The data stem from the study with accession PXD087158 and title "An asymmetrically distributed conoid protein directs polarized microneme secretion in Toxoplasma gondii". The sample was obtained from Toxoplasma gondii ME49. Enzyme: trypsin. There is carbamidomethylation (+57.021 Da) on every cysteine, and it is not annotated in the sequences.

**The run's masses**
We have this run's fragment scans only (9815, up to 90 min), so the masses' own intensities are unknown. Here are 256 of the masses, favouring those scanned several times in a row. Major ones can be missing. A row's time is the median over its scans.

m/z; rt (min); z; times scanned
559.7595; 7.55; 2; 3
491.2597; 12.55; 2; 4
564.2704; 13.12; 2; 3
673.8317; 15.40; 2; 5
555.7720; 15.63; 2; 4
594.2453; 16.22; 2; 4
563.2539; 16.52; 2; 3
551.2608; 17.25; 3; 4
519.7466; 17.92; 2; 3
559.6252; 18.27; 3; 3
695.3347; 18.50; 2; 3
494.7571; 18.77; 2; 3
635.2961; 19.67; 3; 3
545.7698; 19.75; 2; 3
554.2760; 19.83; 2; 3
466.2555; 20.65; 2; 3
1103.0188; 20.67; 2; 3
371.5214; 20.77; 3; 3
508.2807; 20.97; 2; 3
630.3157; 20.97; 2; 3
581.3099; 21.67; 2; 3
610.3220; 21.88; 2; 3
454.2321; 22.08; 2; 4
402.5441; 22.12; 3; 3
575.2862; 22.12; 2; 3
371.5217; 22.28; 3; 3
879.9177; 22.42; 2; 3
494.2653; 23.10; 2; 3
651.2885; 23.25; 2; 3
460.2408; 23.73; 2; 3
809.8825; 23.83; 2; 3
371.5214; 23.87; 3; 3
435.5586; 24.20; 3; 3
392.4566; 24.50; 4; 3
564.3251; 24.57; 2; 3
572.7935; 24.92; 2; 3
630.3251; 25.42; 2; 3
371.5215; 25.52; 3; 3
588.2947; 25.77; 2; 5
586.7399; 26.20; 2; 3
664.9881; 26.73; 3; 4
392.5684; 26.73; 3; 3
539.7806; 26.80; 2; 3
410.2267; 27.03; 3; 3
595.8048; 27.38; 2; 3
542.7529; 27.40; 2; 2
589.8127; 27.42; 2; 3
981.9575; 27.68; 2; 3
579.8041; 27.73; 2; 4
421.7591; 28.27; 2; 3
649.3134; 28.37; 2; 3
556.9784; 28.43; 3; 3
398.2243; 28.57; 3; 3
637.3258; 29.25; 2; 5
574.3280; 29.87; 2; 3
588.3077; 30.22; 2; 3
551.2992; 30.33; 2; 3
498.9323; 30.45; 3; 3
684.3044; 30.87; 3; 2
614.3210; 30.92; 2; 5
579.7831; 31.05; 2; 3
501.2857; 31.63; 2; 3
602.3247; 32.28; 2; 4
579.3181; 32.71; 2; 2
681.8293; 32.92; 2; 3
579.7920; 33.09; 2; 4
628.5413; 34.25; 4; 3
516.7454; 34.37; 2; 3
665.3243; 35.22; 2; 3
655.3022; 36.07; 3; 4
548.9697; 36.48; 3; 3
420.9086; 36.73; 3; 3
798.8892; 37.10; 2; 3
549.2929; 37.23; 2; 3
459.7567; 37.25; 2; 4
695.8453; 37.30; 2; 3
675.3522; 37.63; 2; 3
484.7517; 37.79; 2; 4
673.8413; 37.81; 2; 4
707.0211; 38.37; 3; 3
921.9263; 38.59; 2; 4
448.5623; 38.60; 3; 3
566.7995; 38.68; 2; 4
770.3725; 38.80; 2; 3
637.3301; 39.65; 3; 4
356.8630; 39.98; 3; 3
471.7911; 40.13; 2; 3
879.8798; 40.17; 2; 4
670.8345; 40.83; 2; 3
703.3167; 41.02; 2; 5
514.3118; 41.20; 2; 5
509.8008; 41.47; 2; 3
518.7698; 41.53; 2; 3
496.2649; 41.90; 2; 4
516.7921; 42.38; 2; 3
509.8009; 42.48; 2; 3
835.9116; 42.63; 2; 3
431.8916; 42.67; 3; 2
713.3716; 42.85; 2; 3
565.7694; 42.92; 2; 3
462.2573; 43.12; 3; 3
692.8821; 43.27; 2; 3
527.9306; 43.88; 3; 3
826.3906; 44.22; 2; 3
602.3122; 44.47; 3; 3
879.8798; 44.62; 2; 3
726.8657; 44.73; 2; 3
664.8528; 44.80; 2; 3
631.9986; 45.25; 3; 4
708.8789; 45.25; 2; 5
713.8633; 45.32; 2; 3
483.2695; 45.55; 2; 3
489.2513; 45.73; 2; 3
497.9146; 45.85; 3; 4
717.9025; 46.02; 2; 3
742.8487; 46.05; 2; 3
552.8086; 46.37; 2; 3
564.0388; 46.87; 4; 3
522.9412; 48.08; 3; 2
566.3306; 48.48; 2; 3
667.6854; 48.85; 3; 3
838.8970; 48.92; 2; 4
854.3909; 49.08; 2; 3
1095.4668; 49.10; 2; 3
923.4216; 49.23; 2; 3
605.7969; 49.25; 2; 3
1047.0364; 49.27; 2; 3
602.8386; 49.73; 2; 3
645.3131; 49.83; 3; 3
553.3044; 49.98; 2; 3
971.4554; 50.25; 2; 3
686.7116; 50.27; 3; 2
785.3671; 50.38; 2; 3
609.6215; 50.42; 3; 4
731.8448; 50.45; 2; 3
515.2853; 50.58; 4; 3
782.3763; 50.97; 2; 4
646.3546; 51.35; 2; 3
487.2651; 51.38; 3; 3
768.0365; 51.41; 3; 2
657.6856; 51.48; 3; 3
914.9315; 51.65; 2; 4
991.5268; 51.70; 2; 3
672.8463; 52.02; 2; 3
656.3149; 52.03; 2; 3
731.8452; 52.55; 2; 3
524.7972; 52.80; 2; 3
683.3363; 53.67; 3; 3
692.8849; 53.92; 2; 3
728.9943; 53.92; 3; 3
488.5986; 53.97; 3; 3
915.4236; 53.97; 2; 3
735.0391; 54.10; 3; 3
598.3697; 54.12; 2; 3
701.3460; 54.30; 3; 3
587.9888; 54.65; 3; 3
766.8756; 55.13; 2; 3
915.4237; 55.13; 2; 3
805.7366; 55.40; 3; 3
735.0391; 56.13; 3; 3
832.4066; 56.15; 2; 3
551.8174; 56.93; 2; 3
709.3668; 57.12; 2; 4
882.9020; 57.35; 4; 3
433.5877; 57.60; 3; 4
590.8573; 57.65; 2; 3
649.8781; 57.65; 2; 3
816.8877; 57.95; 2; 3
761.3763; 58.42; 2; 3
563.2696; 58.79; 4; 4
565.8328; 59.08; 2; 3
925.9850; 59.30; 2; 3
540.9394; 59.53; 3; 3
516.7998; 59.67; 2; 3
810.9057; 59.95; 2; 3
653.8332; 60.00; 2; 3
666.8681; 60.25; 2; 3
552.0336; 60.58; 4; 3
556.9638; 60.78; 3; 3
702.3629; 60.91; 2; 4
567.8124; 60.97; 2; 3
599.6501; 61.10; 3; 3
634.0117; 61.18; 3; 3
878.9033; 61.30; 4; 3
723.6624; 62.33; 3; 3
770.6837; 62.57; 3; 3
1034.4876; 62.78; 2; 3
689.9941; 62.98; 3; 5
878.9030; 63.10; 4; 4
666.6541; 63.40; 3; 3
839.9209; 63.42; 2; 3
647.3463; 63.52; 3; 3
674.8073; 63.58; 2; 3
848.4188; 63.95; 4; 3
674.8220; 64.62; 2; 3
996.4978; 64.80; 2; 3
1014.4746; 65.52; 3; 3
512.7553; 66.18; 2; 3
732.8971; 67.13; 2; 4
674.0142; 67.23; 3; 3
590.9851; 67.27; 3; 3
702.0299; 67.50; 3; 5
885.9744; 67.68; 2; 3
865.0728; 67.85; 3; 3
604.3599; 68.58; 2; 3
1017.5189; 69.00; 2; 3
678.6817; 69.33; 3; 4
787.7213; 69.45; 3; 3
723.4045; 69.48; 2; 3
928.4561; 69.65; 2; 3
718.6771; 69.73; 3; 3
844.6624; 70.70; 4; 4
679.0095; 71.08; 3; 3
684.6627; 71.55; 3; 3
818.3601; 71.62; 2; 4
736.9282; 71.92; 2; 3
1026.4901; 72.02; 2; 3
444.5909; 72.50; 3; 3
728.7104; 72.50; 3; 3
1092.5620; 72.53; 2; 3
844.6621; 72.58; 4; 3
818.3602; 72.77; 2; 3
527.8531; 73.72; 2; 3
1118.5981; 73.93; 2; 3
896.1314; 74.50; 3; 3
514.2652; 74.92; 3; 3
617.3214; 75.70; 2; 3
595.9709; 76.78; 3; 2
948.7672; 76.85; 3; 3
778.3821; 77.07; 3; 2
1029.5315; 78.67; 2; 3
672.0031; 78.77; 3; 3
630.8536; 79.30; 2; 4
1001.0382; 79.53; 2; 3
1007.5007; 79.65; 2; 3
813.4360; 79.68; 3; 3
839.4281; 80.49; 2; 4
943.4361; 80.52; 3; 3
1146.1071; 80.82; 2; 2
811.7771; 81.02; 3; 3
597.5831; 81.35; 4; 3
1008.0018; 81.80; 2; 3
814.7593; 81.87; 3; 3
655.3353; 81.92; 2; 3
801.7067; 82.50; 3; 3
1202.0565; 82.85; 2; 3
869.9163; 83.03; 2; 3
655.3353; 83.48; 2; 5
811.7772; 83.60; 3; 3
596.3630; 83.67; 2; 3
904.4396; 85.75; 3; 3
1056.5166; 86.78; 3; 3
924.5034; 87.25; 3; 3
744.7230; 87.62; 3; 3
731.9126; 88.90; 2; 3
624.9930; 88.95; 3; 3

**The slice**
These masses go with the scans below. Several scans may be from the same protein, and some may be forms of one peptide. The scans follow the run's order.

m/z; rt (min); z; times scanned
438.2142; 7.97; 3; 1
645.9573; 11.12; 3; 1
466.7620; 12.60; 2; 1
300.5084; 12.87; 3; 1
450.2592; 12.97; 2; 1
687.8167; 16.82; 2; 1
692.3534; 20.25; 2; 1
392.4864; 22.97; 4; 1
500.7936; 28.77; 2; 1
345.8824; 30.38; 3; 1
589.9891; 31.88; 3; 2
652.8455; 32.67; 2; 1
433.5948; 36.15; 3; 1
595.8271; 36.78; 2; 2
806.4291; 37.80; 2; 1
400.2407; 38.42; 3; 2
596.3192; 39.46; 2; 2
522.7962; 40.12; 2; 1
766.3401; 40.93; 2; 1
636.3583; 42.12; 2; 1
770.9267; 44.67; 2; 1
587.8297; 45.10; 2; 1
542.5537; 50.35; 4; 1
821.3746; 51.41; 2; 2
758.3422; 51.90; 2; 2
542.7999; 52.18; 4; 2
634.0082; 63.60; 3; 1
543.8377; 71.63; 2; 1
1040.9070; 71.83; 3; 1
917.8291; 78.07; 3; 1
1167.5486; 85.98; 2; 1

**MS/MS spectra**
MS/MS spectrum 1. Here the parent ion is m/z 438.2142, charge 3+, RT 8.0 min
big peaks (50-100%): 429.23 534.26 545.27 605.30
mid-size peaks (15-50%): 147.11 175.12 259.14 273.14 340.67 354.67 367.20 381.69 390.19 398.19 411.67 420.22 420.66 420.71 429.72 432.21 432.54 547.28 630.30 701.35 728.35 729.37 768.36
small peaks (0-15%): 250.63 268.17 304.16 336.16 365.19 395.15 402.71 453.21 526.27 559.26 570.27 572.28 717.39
Top hit: RHNHYATGSNR (confidence 0.99)
Marked peaks: 605.30 (y6), 545.27 (b4), 534.26 (y5), 354.67 (b5^2+), 432.54 (precursor-NH3^3+), 273.14 (b4^2+), 432.21 (precursor-H2O^3+), 175.12 (y1), 390.19 (b6^2+), 768.36 (y7), 336.16 (YAT internal), 453.21 (y8^2+)

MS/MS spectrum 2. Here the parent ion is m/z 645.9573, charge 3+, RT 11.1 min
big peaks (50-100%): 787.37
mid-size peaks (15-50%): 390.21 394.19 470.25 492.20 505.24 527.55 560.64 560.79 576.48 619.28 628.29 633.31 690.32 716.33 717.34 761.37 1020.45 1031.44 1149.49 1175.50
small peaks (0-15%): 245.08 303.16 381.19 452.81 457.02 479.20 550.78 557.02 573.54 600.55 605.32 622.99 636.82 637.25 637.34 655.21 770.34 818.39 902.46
Top hit: GRGGAAYQGSDEPANNGASR at M+1 (confidence 0.85)
Marked peaks: 633.31 (b7), 1020.45 (b11), 761.37 (b8), 390.21 (y4), 470.25 (b6), 1149.49 (b12), 605.32 (a7), 818.39 (b9), 381.19 (b8^2+)

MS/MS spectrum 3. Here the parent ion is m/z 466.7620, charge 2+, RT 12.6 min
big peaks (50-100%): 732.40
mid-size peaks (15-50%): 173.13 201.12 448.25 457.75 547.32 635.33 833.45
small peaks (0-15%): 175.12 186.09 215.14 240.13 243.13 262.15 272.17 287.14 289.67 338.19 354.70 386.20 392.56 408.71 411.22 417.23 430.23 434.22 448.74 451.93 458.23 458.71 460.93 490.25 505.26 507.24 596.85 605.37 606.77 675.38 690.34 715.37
Top hit: VTGQVSVSR (confidence 0.99)
Marked peaks: 732.40 (y7), 173.13 (a2), 448.25 (y4), 833.45 (y8), 201.12 (b2), 547.32 (y5), 457.75 (precursor-H2O^2+), 675.38 (y6), 417.23 (y8^2+), 175.12 (y1), 715.37 (y7-NH3), 240.13 (b3-H2O), 287.14 (TGQ internal), 408.71 (y8-NH3^2+), 186.09 (GQ internal), 262.15 (y2), 338.19 (y6^2+), 386.20 (b4)

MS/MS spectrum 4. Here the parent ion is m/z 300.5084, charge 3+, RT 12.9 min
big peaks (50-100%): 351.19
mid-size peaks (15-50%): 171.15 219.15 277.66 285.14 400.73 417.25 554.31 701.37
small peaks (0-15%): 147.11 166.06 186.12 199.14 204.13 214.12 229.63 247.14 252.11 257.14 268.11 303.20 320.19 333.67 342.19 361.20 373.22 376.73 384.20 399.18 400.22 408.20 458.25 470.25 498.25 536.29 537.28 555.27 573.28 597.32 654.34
Top hit: VVFHNVGK (confidence 0.99)
Marked peaks: 351.19 (y6^2+), 554.31 (y5), 400.73 (y7^2+), 277.66 (y5^2+), 171.15 (a2), 417.25 (y4), 219.15 (VF-CO internal), 285.14 (FH internal), 701.37 (y6), 204.13 (y2), 498.25 (VFHN internal), 147.11 (y1), 399.18 (FHN internal), 199.14 (b2), 186.12 (y2-H2O), 303.20 (y3), 257.14 (FH-CO internal), 247.14 (VF internal), 252.11 (HN internal), 384.20 (VFH internal), 400.22 (y4-NH3), 597.32 (b5), 408.20 (HNVG internal), 537.28 (y5-NH3), 214.12 (NV internal)

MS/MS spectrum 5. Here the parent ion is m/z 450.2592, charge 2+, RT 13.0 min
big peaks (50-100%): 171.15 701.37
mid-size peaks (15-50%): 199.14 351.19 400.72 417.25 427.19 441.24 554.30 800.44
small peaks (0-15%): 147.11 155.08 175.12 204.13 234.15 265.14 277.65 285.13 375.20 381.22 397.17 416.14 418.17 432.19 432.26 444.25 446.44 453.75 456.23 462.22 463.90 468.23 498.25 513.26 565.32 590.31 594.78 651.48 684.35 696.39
The same neutral mass as scan 4, at another charge and at about the same time. Shared peaks include that scan's y1, y2, y4, y5, y5^2+, y6, y6^2+ and y7^2+.
Top hit: VVFHNVGK (confidence 0.99)
Marked peaks: 701.37 (y6), 171.15 (a2), 351.19 (y6^2+), 800.44 (y7), 199.14 (b2), 554.30 (y5), 400.72 (y7^2+), 417.25 (y4), 498.25 (VFHN internal), 277.65 (y5^2+), 684.35 (y6-NH3), 696.39 (b6), 285.13 (FH internal), 204.13 (y2), 147.11 (y1)

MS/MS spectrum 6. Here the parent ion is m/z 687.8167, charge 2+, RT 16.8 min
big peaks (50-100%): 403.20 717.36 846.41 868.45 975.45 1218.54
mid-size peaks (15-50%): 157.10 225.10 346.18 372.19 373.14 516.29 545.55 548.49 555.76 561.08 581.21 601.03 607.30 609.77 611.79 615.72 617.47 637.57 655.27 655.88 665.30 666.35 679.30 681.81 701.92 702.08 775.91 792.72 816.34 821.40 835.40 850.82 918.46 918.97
Top hit: GVGGEEESNIGGGGR (confidence 0.99)
Marked peaks: 403.20 (y5), 975.45 (y10), 1218.54 (y13), 846.41 (y9), 717.36 (y8), 516.29 (y6), 679.30 (precursor-NH3^2+), 157.10 (b2), 346.18 (y4), 609.77 (y13^2+), 373.14 (GGEE internal), 372.19 (SNIG internal)

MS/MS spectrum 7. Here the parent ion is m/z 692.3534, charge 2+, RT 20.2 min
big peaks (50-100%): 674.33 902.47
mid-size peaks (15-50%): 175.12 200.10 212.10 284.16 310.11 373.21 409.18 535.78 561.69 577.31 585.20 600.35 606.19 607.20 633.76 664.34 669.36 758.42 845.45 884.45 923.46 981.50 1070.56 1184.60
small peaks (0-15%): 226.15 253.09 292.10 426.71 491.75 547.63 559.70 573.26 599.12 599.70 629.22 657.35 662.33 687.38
Top hit: AQGGPAGSASPSLAGR (confidence 0.99)
Marked peaks: 902.47 (y10), 535.78 (y12^2+), 1070.56 (y12), 845.45 (y9), 1184.60 (y14), 600.35 (y6), 758.42 (y8), 175.12 (y1), 200.10 (b2), 212.10 (GGP internal), 884.45 (y10-H2O), 687.38 (y7)

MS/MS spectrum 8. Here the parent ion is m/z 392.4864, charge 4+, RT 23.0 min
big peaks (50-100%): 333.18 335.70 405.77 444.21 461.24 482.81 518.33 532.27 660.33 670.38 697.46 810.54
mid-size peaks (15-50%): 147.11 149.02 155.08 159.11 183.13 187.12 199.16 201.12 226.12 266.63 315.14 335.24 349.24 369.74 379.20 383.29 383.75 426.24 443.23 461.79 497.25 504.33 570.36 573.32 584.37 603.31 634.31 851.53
Top hit: KKVEVLLPGAAQGEK (confidence 0.99)
Marked peaks: 532.27 (y5), 461.24 (y4), 333.18 (y3), 697.46 (b6), 444.21 (y4-NH3), 518.33 (b10^2+), 482.81 (b9^2+), 810.54 (b7), 660.33 (y7), 379.20 (y8^2+), 147.11 (y1), 443.23 (y4-H2O), 155.08 (PG internal), 603.31 (y6), 349.24 (b6^2+)

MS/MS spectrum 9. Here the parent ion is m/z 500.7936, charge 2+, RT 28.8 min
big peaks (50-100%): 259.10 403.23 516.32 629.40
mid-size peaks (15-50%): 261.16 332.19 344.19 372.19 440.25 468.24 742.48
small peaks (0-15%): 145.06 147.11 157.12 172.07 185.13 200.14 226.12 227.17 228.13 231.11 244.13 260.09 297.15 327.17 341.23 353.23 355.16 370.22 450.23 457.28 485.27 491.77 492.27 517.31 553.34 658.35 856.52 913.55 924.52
Top hit: SGNLLLAANK (confidence 0.99)
Marked peaks: 629.40 (y6), 516.32 (y5), 259.10 (b3), 403.23 (y4), 742.48 (y7), 372.19 (b4), 332.19 (y3), 344.19 (a4), 261.16 (y2), 468.24 (b5-NH3), 145.06 (b2), 200.14 (NL-CO internal), 856.52 (y8), 485.27 (b5), 147.11 (y1), 457.28 (y9^2+), 244.13 (y2-NH3), 228.13 (NL internal), 185.13 (LA internal), 227.17 (LL internal), 231.11 (a3), 355.16 (b4-NH3), 913.55 (y9), 172.07 (GN internal)

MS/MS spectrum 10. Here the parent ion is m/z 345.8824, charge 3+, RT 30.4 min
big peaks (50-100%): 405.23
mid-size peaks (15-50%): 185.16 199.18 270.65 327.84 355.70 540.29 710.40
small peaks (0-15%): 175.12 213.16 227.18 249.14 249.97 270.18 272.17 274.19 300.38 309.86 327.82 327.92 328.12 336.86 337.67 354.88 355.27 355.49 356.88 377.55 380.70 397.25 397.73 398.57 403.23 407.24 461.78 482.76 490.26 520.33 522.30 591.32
Top hit: LLVGIHEVR (confidence 0.99)
Marked peaks: 405.23 (y7^2+), 355.70 (y6^2+), 710.40 (y6), 199.18 (a2), 270.65 (y4^2+), 540.29 (y4), 185.16 (LV-CO internal), 403.23 (y3), 461.78 (y8^2+), 227.18 (b2), 274.19 (y2), 270.18 (LVG internal), 213.16 (LV internal), 175.12 (y1), 407.24 (VGIH internal)

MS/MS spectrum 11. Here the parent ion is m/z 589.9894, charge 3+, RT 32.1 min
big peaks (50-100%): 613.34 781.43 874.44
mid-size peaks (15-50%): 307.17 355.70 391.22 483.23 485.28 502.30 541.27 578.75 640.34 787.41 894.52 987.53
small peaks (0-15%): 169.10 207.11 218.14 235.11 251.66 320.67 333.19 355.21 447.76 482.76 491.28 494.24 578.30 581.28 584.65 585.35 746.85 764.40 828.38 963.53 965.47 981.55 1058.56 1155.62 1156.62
Top hit: RLTNQPALSFVGEHAK (confidence 0.99)
Marked peaks: 613.34 (b5), 874.44 (y8), 781.43 (b7), 541.27 (y5), 987.53 (y9), 640.34 (y6), 307.17 (b5^2+), 787.41 (y7), 355.70 (b6^2+), 391.22 (b7^2+), 894.52 (b8), 485.28 (b4), 482.76 (b9-NH3^2+), 207.11 (SF-CO internal), 981.55 (b9), 585.35 (a5), 235.11 (SF internal), 355.21 (y3), 1058.56 (y10), 963.53 (b9-H2O), 491.28 (b9^2+), 764.40 (b7-NH3), 1155.62 (y11), 447.76 (b8^2+), 320.67 (y6^2+)

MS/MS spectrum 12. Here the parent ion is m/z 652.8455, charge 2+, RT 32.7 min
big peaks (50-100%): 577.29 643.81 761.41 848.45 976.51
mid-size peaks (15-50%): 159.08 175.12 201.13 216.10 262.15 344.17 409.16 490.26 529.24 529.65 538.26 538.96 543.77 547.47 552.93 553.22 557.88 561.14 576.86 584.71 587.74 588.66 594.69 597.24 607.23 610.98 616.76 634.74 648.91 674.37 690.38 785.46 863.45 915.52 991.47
Top hit: LSQQSALSDISR (confidence 0.99)
Marked peaks: 848.45 (y8), 761.41 (y7), 577.29 (y5), 976.51 (y9), 690.38 (y6), 490.26 (y4), 201.13 (b2), 175.12 (y1), 262.15 (y2)

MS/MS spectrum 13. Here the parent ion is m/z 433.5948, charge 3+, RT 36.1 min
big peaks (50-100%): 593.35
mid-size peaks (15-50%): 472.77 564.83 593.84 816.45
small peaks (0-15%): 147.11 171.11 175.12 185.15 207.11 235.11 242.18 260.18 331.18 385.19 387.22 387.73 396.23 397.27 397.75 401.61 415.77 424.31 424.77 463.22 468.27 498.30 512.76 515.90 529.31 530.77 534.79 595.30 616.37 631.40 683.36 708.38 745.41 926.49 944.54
Top hit: LGALKAEGEGLLK (confidence 0.99)
Marked peaks: 593.35 (y12^2+), 816.45 (y8), 564.83 (y11^2+), 472.77 (y9^2+), 529.31 (y10^2+), 171.11 (b2), 147.11 (y1), 616.37 (y6), 926.49 (b10), 944.54 (y9), 745.41 (y7)

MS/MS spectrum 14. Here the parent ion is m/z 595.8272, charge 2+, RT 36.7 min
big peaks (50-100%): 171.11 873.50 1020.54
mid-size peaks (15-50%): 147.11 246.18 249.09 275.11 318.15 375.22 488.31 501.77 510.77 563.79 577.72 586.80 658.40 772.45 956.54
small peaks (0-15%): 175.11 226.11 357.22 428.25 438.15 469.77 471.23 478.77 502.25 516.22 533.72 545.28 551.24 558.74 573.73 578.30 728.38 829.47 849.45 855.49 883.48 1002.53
Top hit: AVM(+15.99)TNGLLEVK (confidence 0.99)
Marked peaks: 873.50 (y8), 1020.54 (y9), 171.11 (b2), 501.77 (y9-H2O^2+), 772.45 (y7), 510.77 (y9^2+), 956.54 (y9-CH4SO), 147.11 (y1), 375.22 (y3), 249.09 (M(+15.99)T internal), 318.15 (b3), 1002.53 (y9-H2O), 855.49 (y8-H2O), 428.25 (y8-H2O^2+), 478.77 (y9-CH4SO^2+), 357.22 (y3-H2O)

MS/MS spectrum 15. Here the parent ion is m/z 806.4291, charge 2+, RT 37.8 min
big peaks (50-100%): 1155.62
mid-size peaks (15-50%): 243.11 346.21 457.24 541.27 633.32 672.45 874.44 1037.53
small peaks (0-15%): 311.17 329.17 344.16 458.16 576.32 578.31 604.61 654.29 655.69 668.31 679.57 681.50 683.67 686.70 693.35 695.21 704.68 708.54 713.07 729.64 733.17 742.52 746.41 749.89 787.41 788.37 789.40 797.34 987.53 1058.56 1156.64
Relative to scan 11, this peptide measures about 156.10 Da lighter. The peaks in common include that scan's y5, y7, y8, y9, y10 and y11. Shifted by that mass: scan 11's b5 to 457.24 (b4 here).
Top hit: LTNQPALSFVGEHAK (confidence 0.99)
Marked peaks: 1155.62 (y11), 874.44 (y8), 243.11 (NQ internal), 541.27 (y5), 457.24 (b4), 1058.56 (y10), 787.41 (y7), 987.53 (y9), 578.31 (y11^2+), 344.16 (TNQ internal), 749.89 (y14^2+)

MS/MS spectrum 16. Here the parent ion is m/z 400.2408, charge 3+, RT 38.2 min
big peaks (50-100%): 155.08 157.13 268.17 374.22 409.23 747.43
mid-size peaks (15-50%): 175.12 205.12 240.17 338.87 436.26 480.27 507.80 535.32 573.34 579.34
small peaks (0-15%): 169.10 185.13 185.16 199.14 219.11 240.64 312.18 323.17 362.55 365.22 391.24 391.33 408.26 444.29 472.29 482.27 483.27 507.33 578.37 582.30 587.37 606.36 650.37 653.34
Top hit: ALPGIPAVAPHR (confidence 0.99)
Marked peaks: 747.43 (y7), 409.23 (y3), 268.17 (LPG internal), 155.08 (PG internal), 374.22 (y7^2+), 157.13 (a2), 507.80 (y10^2+), 535.32 (PGIPAV internal), 480.27 (y4), 436.26 (PGIPA internal), 338.87 (y10^3+), 175.12 (y1), 205.12 (y3^2+), 579.34 (y5), 169.10 (PA internal), 185.13 (b2), 650.37 (y6), 240.64 (y4^2+), 312.18 (y2), 365.22 (PGIP internal)

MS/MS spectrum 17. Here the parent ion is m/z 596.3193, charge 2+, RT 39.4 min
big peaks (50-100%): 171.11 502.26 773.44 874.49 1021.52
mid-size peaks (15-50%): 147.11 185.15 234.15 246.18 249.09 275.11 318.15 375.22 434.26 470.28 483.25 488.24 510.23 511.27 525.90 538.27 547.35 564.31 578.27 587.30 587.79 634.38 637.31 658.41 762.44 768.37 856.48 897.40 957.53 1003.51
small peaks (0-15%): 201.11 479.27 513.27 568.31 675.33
Against scan 14, the neutral mass is about 0.98 Da heavier. Shared peaks include scan 14's b2, b3, y1 and y3. Moved by the same mass, divided by the ion's charge: that scan's y7 to 773.44, y8 to 874.49, y9 to 1021.52, y9^2+ to 511.27.
Top hit: AVM(+15.99)TN(+0.98)GLLEVK (confidence 0.99)
Marked peaks: 874.49 (y8), 1021.52 (y9), 773.44 (y7), 502.26 (y9-H2O^2+), 171.11 (b2), 246.18 (y2), 511.27 (y9^2+), 318.15 (b3), 147.11 (y1), 957.53 (y9-CH4SO), 658.41 (y6), 1003.51 (y9-H2O), 249.09 (M(+15.99)T internal), 375.22 (y3), 856.48 (y8-H2O), 479.27 (y9-CH4SO^2+)

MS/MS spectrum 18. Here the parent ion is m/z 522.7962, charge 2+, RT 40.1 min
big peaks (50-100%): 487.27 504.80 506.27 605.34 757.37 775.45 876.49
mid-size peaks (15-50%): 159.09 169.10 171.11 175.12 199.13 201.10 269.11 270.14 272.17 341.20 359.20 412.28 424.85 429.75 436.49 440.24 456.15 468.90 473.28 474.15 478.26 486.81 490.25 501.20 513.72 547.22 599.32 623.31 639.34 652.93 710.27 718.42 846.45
Top hit: APTGLVFSPR (confidence 0.99)
Marked peaks: 605.34 (y5), 876.49 (y8), 775.45 (y7), 506.27 (y4), 440.24 (b5), 429.75 (y8-H2O^2+), 175.12 (y1), 359.20 (y3), 718.42 (y6)

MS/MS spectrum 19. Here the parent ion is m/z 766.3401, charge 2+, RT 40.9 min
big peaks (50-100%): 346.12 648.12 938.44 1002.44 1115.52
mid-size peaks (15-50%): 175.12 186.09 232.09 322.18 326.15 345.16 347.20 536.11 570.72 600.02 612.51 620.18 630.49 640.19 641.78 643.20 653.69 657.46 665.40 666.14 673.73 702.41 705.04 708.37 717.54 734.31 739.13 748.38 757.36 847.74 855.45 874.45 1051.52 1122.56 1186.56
Top hit: GQCAIM(+15.99)M(+15.99)FDVTAR (confidence 0.99)
Marked peaks: 938.44 (y8-CH4SO), 1002.44 (y8), 1115.52 (y9), 346.12 (b3), 186.09 (b2), 1186.56 (y10), 347.20 (y3), 1122.56 (y10-CH4SO), 1051.52 (y9-CH4SO), 708.37 (y6), 175.12 (y1)

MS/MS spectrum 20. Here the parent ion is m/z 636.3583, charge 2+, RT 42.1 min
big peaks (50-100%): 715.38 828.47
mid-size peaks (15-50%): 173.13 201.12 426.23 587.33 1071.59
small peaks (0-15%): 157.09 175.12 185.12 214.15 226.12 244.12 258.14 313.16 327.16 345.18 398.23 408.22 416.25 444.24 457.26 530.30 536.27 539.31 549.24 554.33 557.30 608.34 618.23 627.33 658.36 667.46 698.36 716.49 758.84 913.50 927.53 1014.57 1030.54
Top hit: SIGSVIGAGGANLR (confidence 0.99)
Marked peaks: 715.38 (y8), 828.47 (y9), 173.13 (a2), 1071.59 (y12), 587.33 (y6), 426.23 (b5-H2O), 201.12 (b2), 658.36 (y7), 327.16 (b4-H2O), 927.53 (y10), 444.24 (b5), 416.25 (a5), 175.12 (y1), 345.18 (b4), 1014.57 (y11), 539.31 (b6-H2O), 698.36 (y8-NH3)

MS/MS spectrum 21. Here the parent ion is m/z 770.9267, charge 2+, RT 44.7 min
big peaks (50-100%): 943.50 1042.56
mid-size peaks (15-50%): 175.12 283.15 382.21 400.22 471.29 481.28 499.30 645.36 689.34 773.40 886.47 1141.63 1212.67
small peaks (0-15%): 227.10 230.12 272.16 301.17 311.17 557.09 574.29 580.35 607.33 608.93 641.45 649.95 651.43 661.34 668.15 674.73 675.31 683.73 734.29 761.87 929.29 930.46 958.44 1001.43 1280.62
Top hit: AGTVAVVGLQAANVDR (confidence 0.99)
Marked peaks: 943.50 (y9), 1042.56 (y10), 1141.63 (y11), 1212.67 (y12), 382.21 (b5-H2O), 481.28 (b6-H2O), 400.22 (b5), 175.12 (y1), 773.40 (y7), 886.47 (y8), 230.12 (b3), 574.29 (y5), 272.16 (TVA internal), 580.35 (b7-H2O), 311.17 (b4-H2O)

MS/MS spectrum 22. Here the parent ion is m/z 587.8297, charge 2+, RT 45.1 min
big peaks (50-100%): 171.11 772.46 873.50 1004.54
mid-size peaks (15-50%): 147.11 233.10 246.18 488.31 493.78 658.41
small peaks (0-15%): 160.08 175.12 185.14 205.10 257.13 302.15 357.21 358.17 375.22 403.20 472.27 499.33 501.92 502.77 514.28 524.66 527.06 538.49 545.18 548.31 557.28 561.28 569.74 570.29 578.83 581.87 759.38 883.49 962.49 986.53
Against scan 14, this peptide measures about 15.99 Da lighter. Shared peaks include that scan's b2, y1, y3, y7 and y8. Shifted by that mass, divided by the ion's charge: scan 14's b3 to 302.15, y9 to 1004.54, y9^2+ to 502.77.
Top hit: AVMTNGLLEVK (confidence 0.99)
Marked peaks: 1004.54 (y9), 873.50 (y8), 772.46 (y7), 171.11 (b2), 658.41 (y6), 488.31 (y4), 233.10 (MT internal), 147.11 (y1), 502.77 (y9^2+), 205.10 (MT-CO internal), 986.53 (y9-H2O), 578.83 (precursor-H2O^2+), 302.15 (b3), 375.22 (y3), 403.20 (b4)

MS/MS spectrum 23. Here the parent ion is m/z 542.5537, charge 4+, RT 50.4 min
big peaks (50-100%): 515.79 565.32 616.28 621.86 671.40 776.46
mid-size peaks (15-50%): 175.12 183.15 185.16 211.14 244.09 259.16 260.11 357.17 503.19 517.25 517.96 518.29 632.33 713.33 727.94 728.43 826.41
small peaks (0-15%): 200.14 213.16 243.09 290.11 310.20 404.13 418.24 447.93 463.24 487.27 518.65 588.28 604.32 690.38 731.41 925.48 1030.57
Top hit: VCENIPIVLVGNKVDVKDR (confidence 0.99)
Marked peaks: 671.40 (y12^2+), 621.86 (y11^2+), 776.46 (y14^2+), 565.32 (y10^2+), 616.28 (b5), 515.79 (y9^2+), 826.41 (b7), 259.16 (y4^2+), 260.11 (b2), 713.33 (b6), 244.09 (EN internal), 503.19 (b4), 183.15 (IP-CO internal), 632.33 (y5), 175.12 (y1), 185.16 (IV-CO internal), 727.94 (y13^2+), 211.14 (IP internal), 731.41 (y6), 447.93 (y12^3+), 588.28 (a5), 213.16 (IV internal), 925.48 (b8), 1030.57 (y9), 487.27 (y8^2+), 418.24 (y3)

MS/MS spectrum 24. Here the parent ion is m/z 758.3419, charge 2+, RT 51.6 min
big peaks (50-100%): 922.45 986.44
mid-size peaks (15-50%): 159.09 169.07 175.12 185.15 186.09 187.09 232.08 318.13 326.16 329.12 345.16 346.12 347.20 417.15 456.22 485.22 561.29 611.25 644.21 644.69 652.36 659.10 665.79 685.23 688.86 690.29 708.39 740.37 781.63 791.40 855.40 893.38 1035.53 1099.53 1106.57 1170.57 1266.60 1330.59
Compared with scan 19, this peptide measures about 16.00 Da lighter. The peaks in common include scan 19's b3, y1 and y3. Shifted by that mass: that scan's y8 to 986.44, y9 to 1099.53, y10 to 1170.57.
Top hit: GQCAIMM(+15.99)FDVTAR (confidence 0.99)
Marked peaks: 986.44 (y8), 1099.53 (y9), 1170.57 (y10), 855.40 (y7), 346.12 (b3), 791.40 (y7-CH4SO), 175.12 (y1), 1330.59 (y11), 1035.53 (y9-CH4SO), 1106.57 (y10-CH4SO), 561.29 (y5), 345.16 (CAI internal), 1266.60 (y11-CH4SO), 347.20 (y3), 417.15 (b4), 485.22 (y8-NH3^2+)

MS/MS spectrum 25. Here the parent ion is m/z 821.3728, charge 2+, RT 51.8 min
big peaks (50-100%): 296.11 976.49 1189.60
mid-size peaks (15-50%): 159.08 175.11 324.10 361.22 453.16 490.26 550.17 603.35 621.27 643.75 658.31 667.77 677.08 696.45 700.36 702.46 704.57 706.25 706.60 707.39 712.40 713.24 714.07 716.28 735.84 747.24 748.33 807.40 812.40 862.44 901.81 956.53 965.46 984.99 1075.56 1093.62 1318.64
Top hit: CYENVNCVLESVR (confidence 0.99)
Marked peaks: 296.11 (a2), 976.49 (y8), 1189.60 (y10), 1318.64 (y11), 862.44 (y7), 1075.56 (y9), 361.22 (y3), 324.10 (b2), 490.26 (y4), 603.35 (y5)

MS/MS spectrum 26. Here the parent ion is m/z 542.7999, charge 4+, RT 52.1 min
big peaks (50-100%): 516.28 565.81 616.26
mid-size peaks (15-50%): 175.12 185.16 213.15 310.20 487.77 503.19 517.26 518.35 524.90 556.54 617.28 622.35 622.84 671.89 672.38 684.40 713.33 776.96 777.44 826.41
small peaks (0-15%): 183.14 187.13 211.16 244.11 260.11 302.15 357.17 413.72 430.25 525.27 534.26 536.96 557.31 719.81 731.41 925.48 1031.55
Against scan 23, this peptide measures about 0.98 Da heavier. The peaks in common include that scan's b4, b6, b7, b8, y1 and y6. Moved by the same mass, divided by the ion's charge: scan 23's y8^2+ to 487.77, y9 to 1031.55, y9^2+ to 516.28, y10^2+ to 565.81, y11^2+ to 622.35.
Top hit: VCENIPIVLVGN(+0.98)KVDVKDR (confidence 0.98)
Marked peaks: 516.28 (y9^2+), 565.81 (y10^2+), 622.35 (y11^2+), 826.41 (b7), 671.89 (y12^2+), 776.96 (y14^2+), 487.77 (y8^2+), 713.33 (b6), 503.19 (b4), 175.12 (y1), 1031.55 (y9), 731.41 (y6), 925.48 (b8)

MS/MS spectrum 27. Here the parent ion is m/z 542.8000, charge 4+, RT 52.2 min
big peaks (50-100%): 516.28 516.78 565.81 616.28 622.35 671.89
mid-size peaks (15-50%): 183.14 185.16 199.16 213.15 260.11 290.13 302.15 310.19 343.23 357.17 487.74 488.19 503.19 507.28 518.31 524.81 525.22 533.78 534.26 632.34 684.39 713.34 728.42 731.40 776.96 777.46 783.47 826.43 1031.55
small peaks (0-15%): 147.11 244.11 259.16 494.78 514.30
The same precursor as scan 26 and at about the same time. Recurring here: scan 26's b4, y6, y9, y10^2+, y11^2+, y12^2+ and y14^2+.
Top hit: VCENIPIVLVGN(+0.98)KVDVKDR (confidence 0.95)
Marked peaks: 671.89 (y12^2+), 622.35 (y11^2+), 616.28 (b5), 565.81 (y10^2+), 777.46 (y14^2+ M+1), 826.43 (b15^2+), 503.19 (b4), 776.96 (y14^2+), 518.31 (y14^3+), 731.40 (y6), 1031.55 (y9), 632.34 (y5), 259.16 (y4^2+)

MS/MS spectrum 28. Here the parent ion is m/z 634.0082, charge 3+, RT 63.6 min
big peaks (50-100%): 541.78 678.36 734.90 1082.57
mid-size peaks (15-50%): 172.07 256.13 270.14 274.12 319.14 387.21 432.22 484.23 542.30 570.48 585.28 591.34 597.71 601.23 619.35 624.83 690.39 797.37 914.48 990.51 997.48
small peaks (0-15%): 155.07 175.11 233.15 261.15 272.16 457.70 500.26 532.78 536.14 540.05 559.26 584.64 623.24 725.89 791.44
Top hit: GNFLLSSVPASHASFLPR (confidence 0.90)
Marked peaks: 1082.57 (y10), 734.90 (y14^2+), 678.36 (y13^2+), 319.14 (b3), 172.07 (b2), 690.39 (y6), 432.22 (b4), 619.35 (y5), 914.48 (y8), 725.89 (y14-H2O^2+), 791.44 (y15^2+), 532.78 (y10-H2O^2+)

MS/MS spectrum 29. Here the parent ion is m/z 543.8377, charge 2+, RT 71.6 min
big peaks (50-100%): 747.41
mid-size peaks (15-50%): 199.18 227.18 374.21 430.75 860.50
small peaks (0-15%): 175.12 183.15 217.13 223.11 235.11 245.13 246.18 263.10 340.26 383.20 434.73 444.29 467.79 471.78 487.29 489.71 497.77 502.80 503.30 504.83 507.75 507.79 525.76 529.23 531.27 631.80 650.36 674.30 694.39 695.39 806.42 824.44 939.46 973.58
Top hit: LLLPFGALSR (confidence 0.99)
Marked peaks: 747.41 (y7), 374.21 (y7^2+), 227.18 (b2), 199.18 (a2), 860.50 (y8), 430.75 (y8^2+), 503.30 (y5), 650.36 (y6), 175.12 (y1), 245.13 (PF internal), 217.13 (PF-CO internal), 340.26 (b3), 973.58 (y9)

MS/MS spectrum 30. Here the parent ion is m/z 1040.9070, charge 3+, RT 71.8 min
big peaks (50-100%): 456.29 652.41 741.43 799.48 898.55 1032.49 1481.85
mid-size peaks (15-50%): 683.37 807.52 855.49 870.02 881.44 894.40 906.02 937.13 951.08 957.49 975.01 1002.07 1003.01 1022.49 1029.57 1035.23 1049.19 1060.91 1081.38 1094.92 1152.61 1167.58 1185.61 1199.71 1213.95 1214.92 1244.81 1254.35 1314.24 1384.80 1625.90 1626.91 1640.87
Top hit: QLKEVVASPVASASGAGSPGGATSLVFPVPIAR (confidence 0.90)
Marked peaks: 1481.85 (y15), 799.48 (y7), 652.41 (y6), 741.43 (y15^2+), 898.55 (y8), 456.29 (y4), 1035.23 (precursor-NH3^3+), 1626.91 (y17 M+1), 855.49 (b8), 1199.71 (y11), 1384.80 (y14), 1152.61 (b26-H2O^2+), 1625.90 (y17), 1003.01 (b23-H2O^2+)

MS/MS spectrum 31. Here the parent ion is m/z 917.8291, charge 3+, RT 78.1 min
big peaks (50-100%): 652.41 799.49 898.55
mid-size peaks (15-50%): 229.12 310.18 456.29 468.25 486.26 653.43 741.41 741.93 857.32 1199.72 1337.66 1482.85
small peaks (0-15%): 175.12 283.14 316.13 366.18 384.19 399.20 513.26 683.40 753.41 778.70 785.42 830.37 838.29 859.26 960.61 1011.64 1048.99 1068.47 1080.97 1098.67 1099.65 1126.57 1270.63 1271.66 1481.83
Relative to scan 30, the neutral mass is about 369.23 Da lighter. Recurring here: scan 30's y4, y6, y7, y8, y11 and y15. Shifted by that mass: scan 30's b8 to 486.26 (b5 here).
Top hit: EVVASPVASASGAGSPGGATSLVFPVPIAR (confidence 0.90)
Marked peaks: 799.49 (y7), 898.55 (y8), 652.41 (y6), 456.29 (y4), 486.26 (b5), 229.12 (b2), 1199.72 (y11), 310.18 (b3-H2O), 468.25 (b5-H2O), 1011.64 (y9), 1481.83 (y15), 1270.63 (b15), 1098.67 (y10), 175.12 (y1), 1126.57 (b13), 753.41 (b8), 384.19 (PGGAT internal)

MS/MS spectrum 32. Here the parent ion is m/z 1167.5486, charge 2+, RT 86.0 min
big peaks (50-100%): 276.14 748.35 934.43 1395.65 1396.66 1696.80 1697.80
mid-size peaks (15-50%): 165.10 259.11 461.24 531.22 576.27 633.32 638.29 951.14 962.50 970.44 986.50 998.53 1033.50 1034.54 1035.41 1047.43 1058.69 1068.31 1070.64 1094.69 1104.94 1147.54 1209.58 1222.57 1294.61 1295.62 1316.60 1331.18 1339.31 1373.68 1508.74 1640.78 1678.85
Top hit: FQTNFGMITFNVWDTAGQEK (confidence 0.99)
Marked peaks: 1396.66 (y12 M+1), 934.43 (y8), 276.14 (b2), 1697.80 (y15 M+1), 1395.65 (y12), 748.35 (y7), 1696.80 (y15), 1508.74 (y13), 638.29 (b5), 1147.54 (y10), 1295.62 (y11 M+1), 461.24 (y4), 1033.50 (y9), 633.32 (y6), 1294.61 (y11), 259.11 (b2-NH3)

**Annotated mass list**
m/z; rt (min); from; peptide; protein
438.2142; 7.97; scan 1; RHNHYATGSNR; RPL34
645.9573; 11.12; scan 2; GRGGAAYQGSDEPANNGASR at M+1; -
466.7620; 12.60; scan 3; VTGQVSVSR; FUBP2
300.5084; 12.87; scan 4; VVFHNVGK; RPL34
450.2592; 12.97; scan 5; VVFHNVGK; RPL34
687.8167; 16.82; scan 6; GVGGEEESNIGGGGR; AP2XII8
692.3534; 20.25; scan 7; AQGGPAGSASPSLAGR; AP2XII8
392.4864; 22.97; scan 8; KKVEVLLPGAAQGEK; Heat shock protein (S8FZ33)
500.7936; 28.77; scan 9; SGNLLLAANK; Heat shock protein (S8FZ33)
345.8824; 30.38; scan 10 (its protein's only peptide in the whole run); LLVGIHEVR; Cyclic nucleotide-binding domain-containing protein (A0A125YQM1) (rests on one peptide)
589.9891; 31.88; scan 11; RLTNQPALSFVGEHAK; GTP-binding nuclear protein (A0A125YV46)
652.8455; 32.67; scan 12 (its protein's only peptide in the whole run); LSQQSALSDISR; Transmembrane protein (S8F3Y2) (rests on one peptide)
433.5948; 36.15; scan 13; LGALKAEGEGLLK; FUBP2
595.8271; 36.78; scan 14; AVM(+15.99)TNGLLEVK; Heat shock protein (S8FZ33)
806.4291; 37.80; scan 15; LTNQPALSFVGEHAK; GTP-binding nuclear protein (A0A125YV46)
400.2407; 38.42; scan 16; ALPGIPAVAPHR; RPL34
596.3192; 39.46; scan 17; AVM(+15.99)TN(+0.98)GLLEVK; Heat shock protein (S8FZ33)
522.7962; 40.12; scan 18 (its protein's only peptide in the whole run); APTGLVFSPR; PUL domain-containing protein (S8G7Y3) (rests on one peptide)
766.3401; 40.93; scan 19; GQCAIM(+15.99)M(+15.99)FDVTAR; GTP-binding nuclear protein (A0A125YV46)
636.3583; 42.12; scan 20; SIGSVIGAGGANLR; FUBP2
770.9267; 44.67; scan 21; AGTVAVVGLQAANVDR; FUBP2
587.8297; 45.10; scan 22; AVMTNGLLEVK; Heat shock protein (S8FZ33)
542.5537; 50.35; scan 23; VCENIPIVLVGNKVDVKDR; GTP-binding nuclear protein (A0A125YV46)
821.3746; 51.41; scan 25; CYENVNCVLESVR; Reticulon-like protein (S8F0X6)
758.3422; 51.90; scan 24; GQCAIMM(+15.99)FDVTAR; GTP-binding nuclear protein (A0A125YV46)
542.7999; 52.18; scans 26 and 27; VCENIPIVLVGN(+0.98)KVDVKDR; GTP-binding nuclear protein (A0A125YV46)
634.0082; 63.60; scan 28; GNFLLSSVPASHASFLPR; AP2XII8
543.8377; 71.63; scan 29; LLLPFGALSR; AP2XII8
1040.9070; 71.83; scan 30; QLKEVVASPVASASGAGSPGGATSLVFPVPIAR; FUBP2
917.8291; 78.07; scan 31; EVVASPVASASGAGSPGGATSLVFPVPIAR; FUBP2
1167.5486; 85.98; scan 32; FQTNFGMITFNVWDTAGQEK; GTP-binding nuclear protein (A0A125YV46)

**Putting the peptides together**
- Scans 1, 4, 5 and 16: 3 peptides of Ribosomal protein RPL34 (RPL34, A0A125YXF3). These scans cover residues 9-19, 30-37 and 50-61 of its 134 residues.
- Scans 3, 13, 20, 21, 30 and 31: 6 peptides of FUSE-binding protein 2 / KH-type splicing regulatory protein (FUBP2, A0A125YI48). These scans cover residues 240-252, 363-378, 406-419, 452-484 and 609-617 of its 941 residues.
- Scans 6, 7, 28 and 29: 4 peptides of AP2 domain transcription factor AP2XII-8 (AP2XII8, S8ESC0). These scans cover residues 509-526, 563-572, 831-845 and 1063-1078 of its 1679 residues.
- Scans 8, 9, 14, 17 and 22: 3 peptides of Heat shock protein (TGME49_324600, S8FZ33). These scans cover residues 43-52, 154-164 and 174-188 of its 192 residues.
- Scans 11, 15, 19, 23, 24, 26, 27 and 32: 5 peptides of GTP-binding nuclear protein (TGME49_248340, A0A125YV46). These scans cover residues 66-85, 97-109, 125-143 and 181-196 of its 229 residues.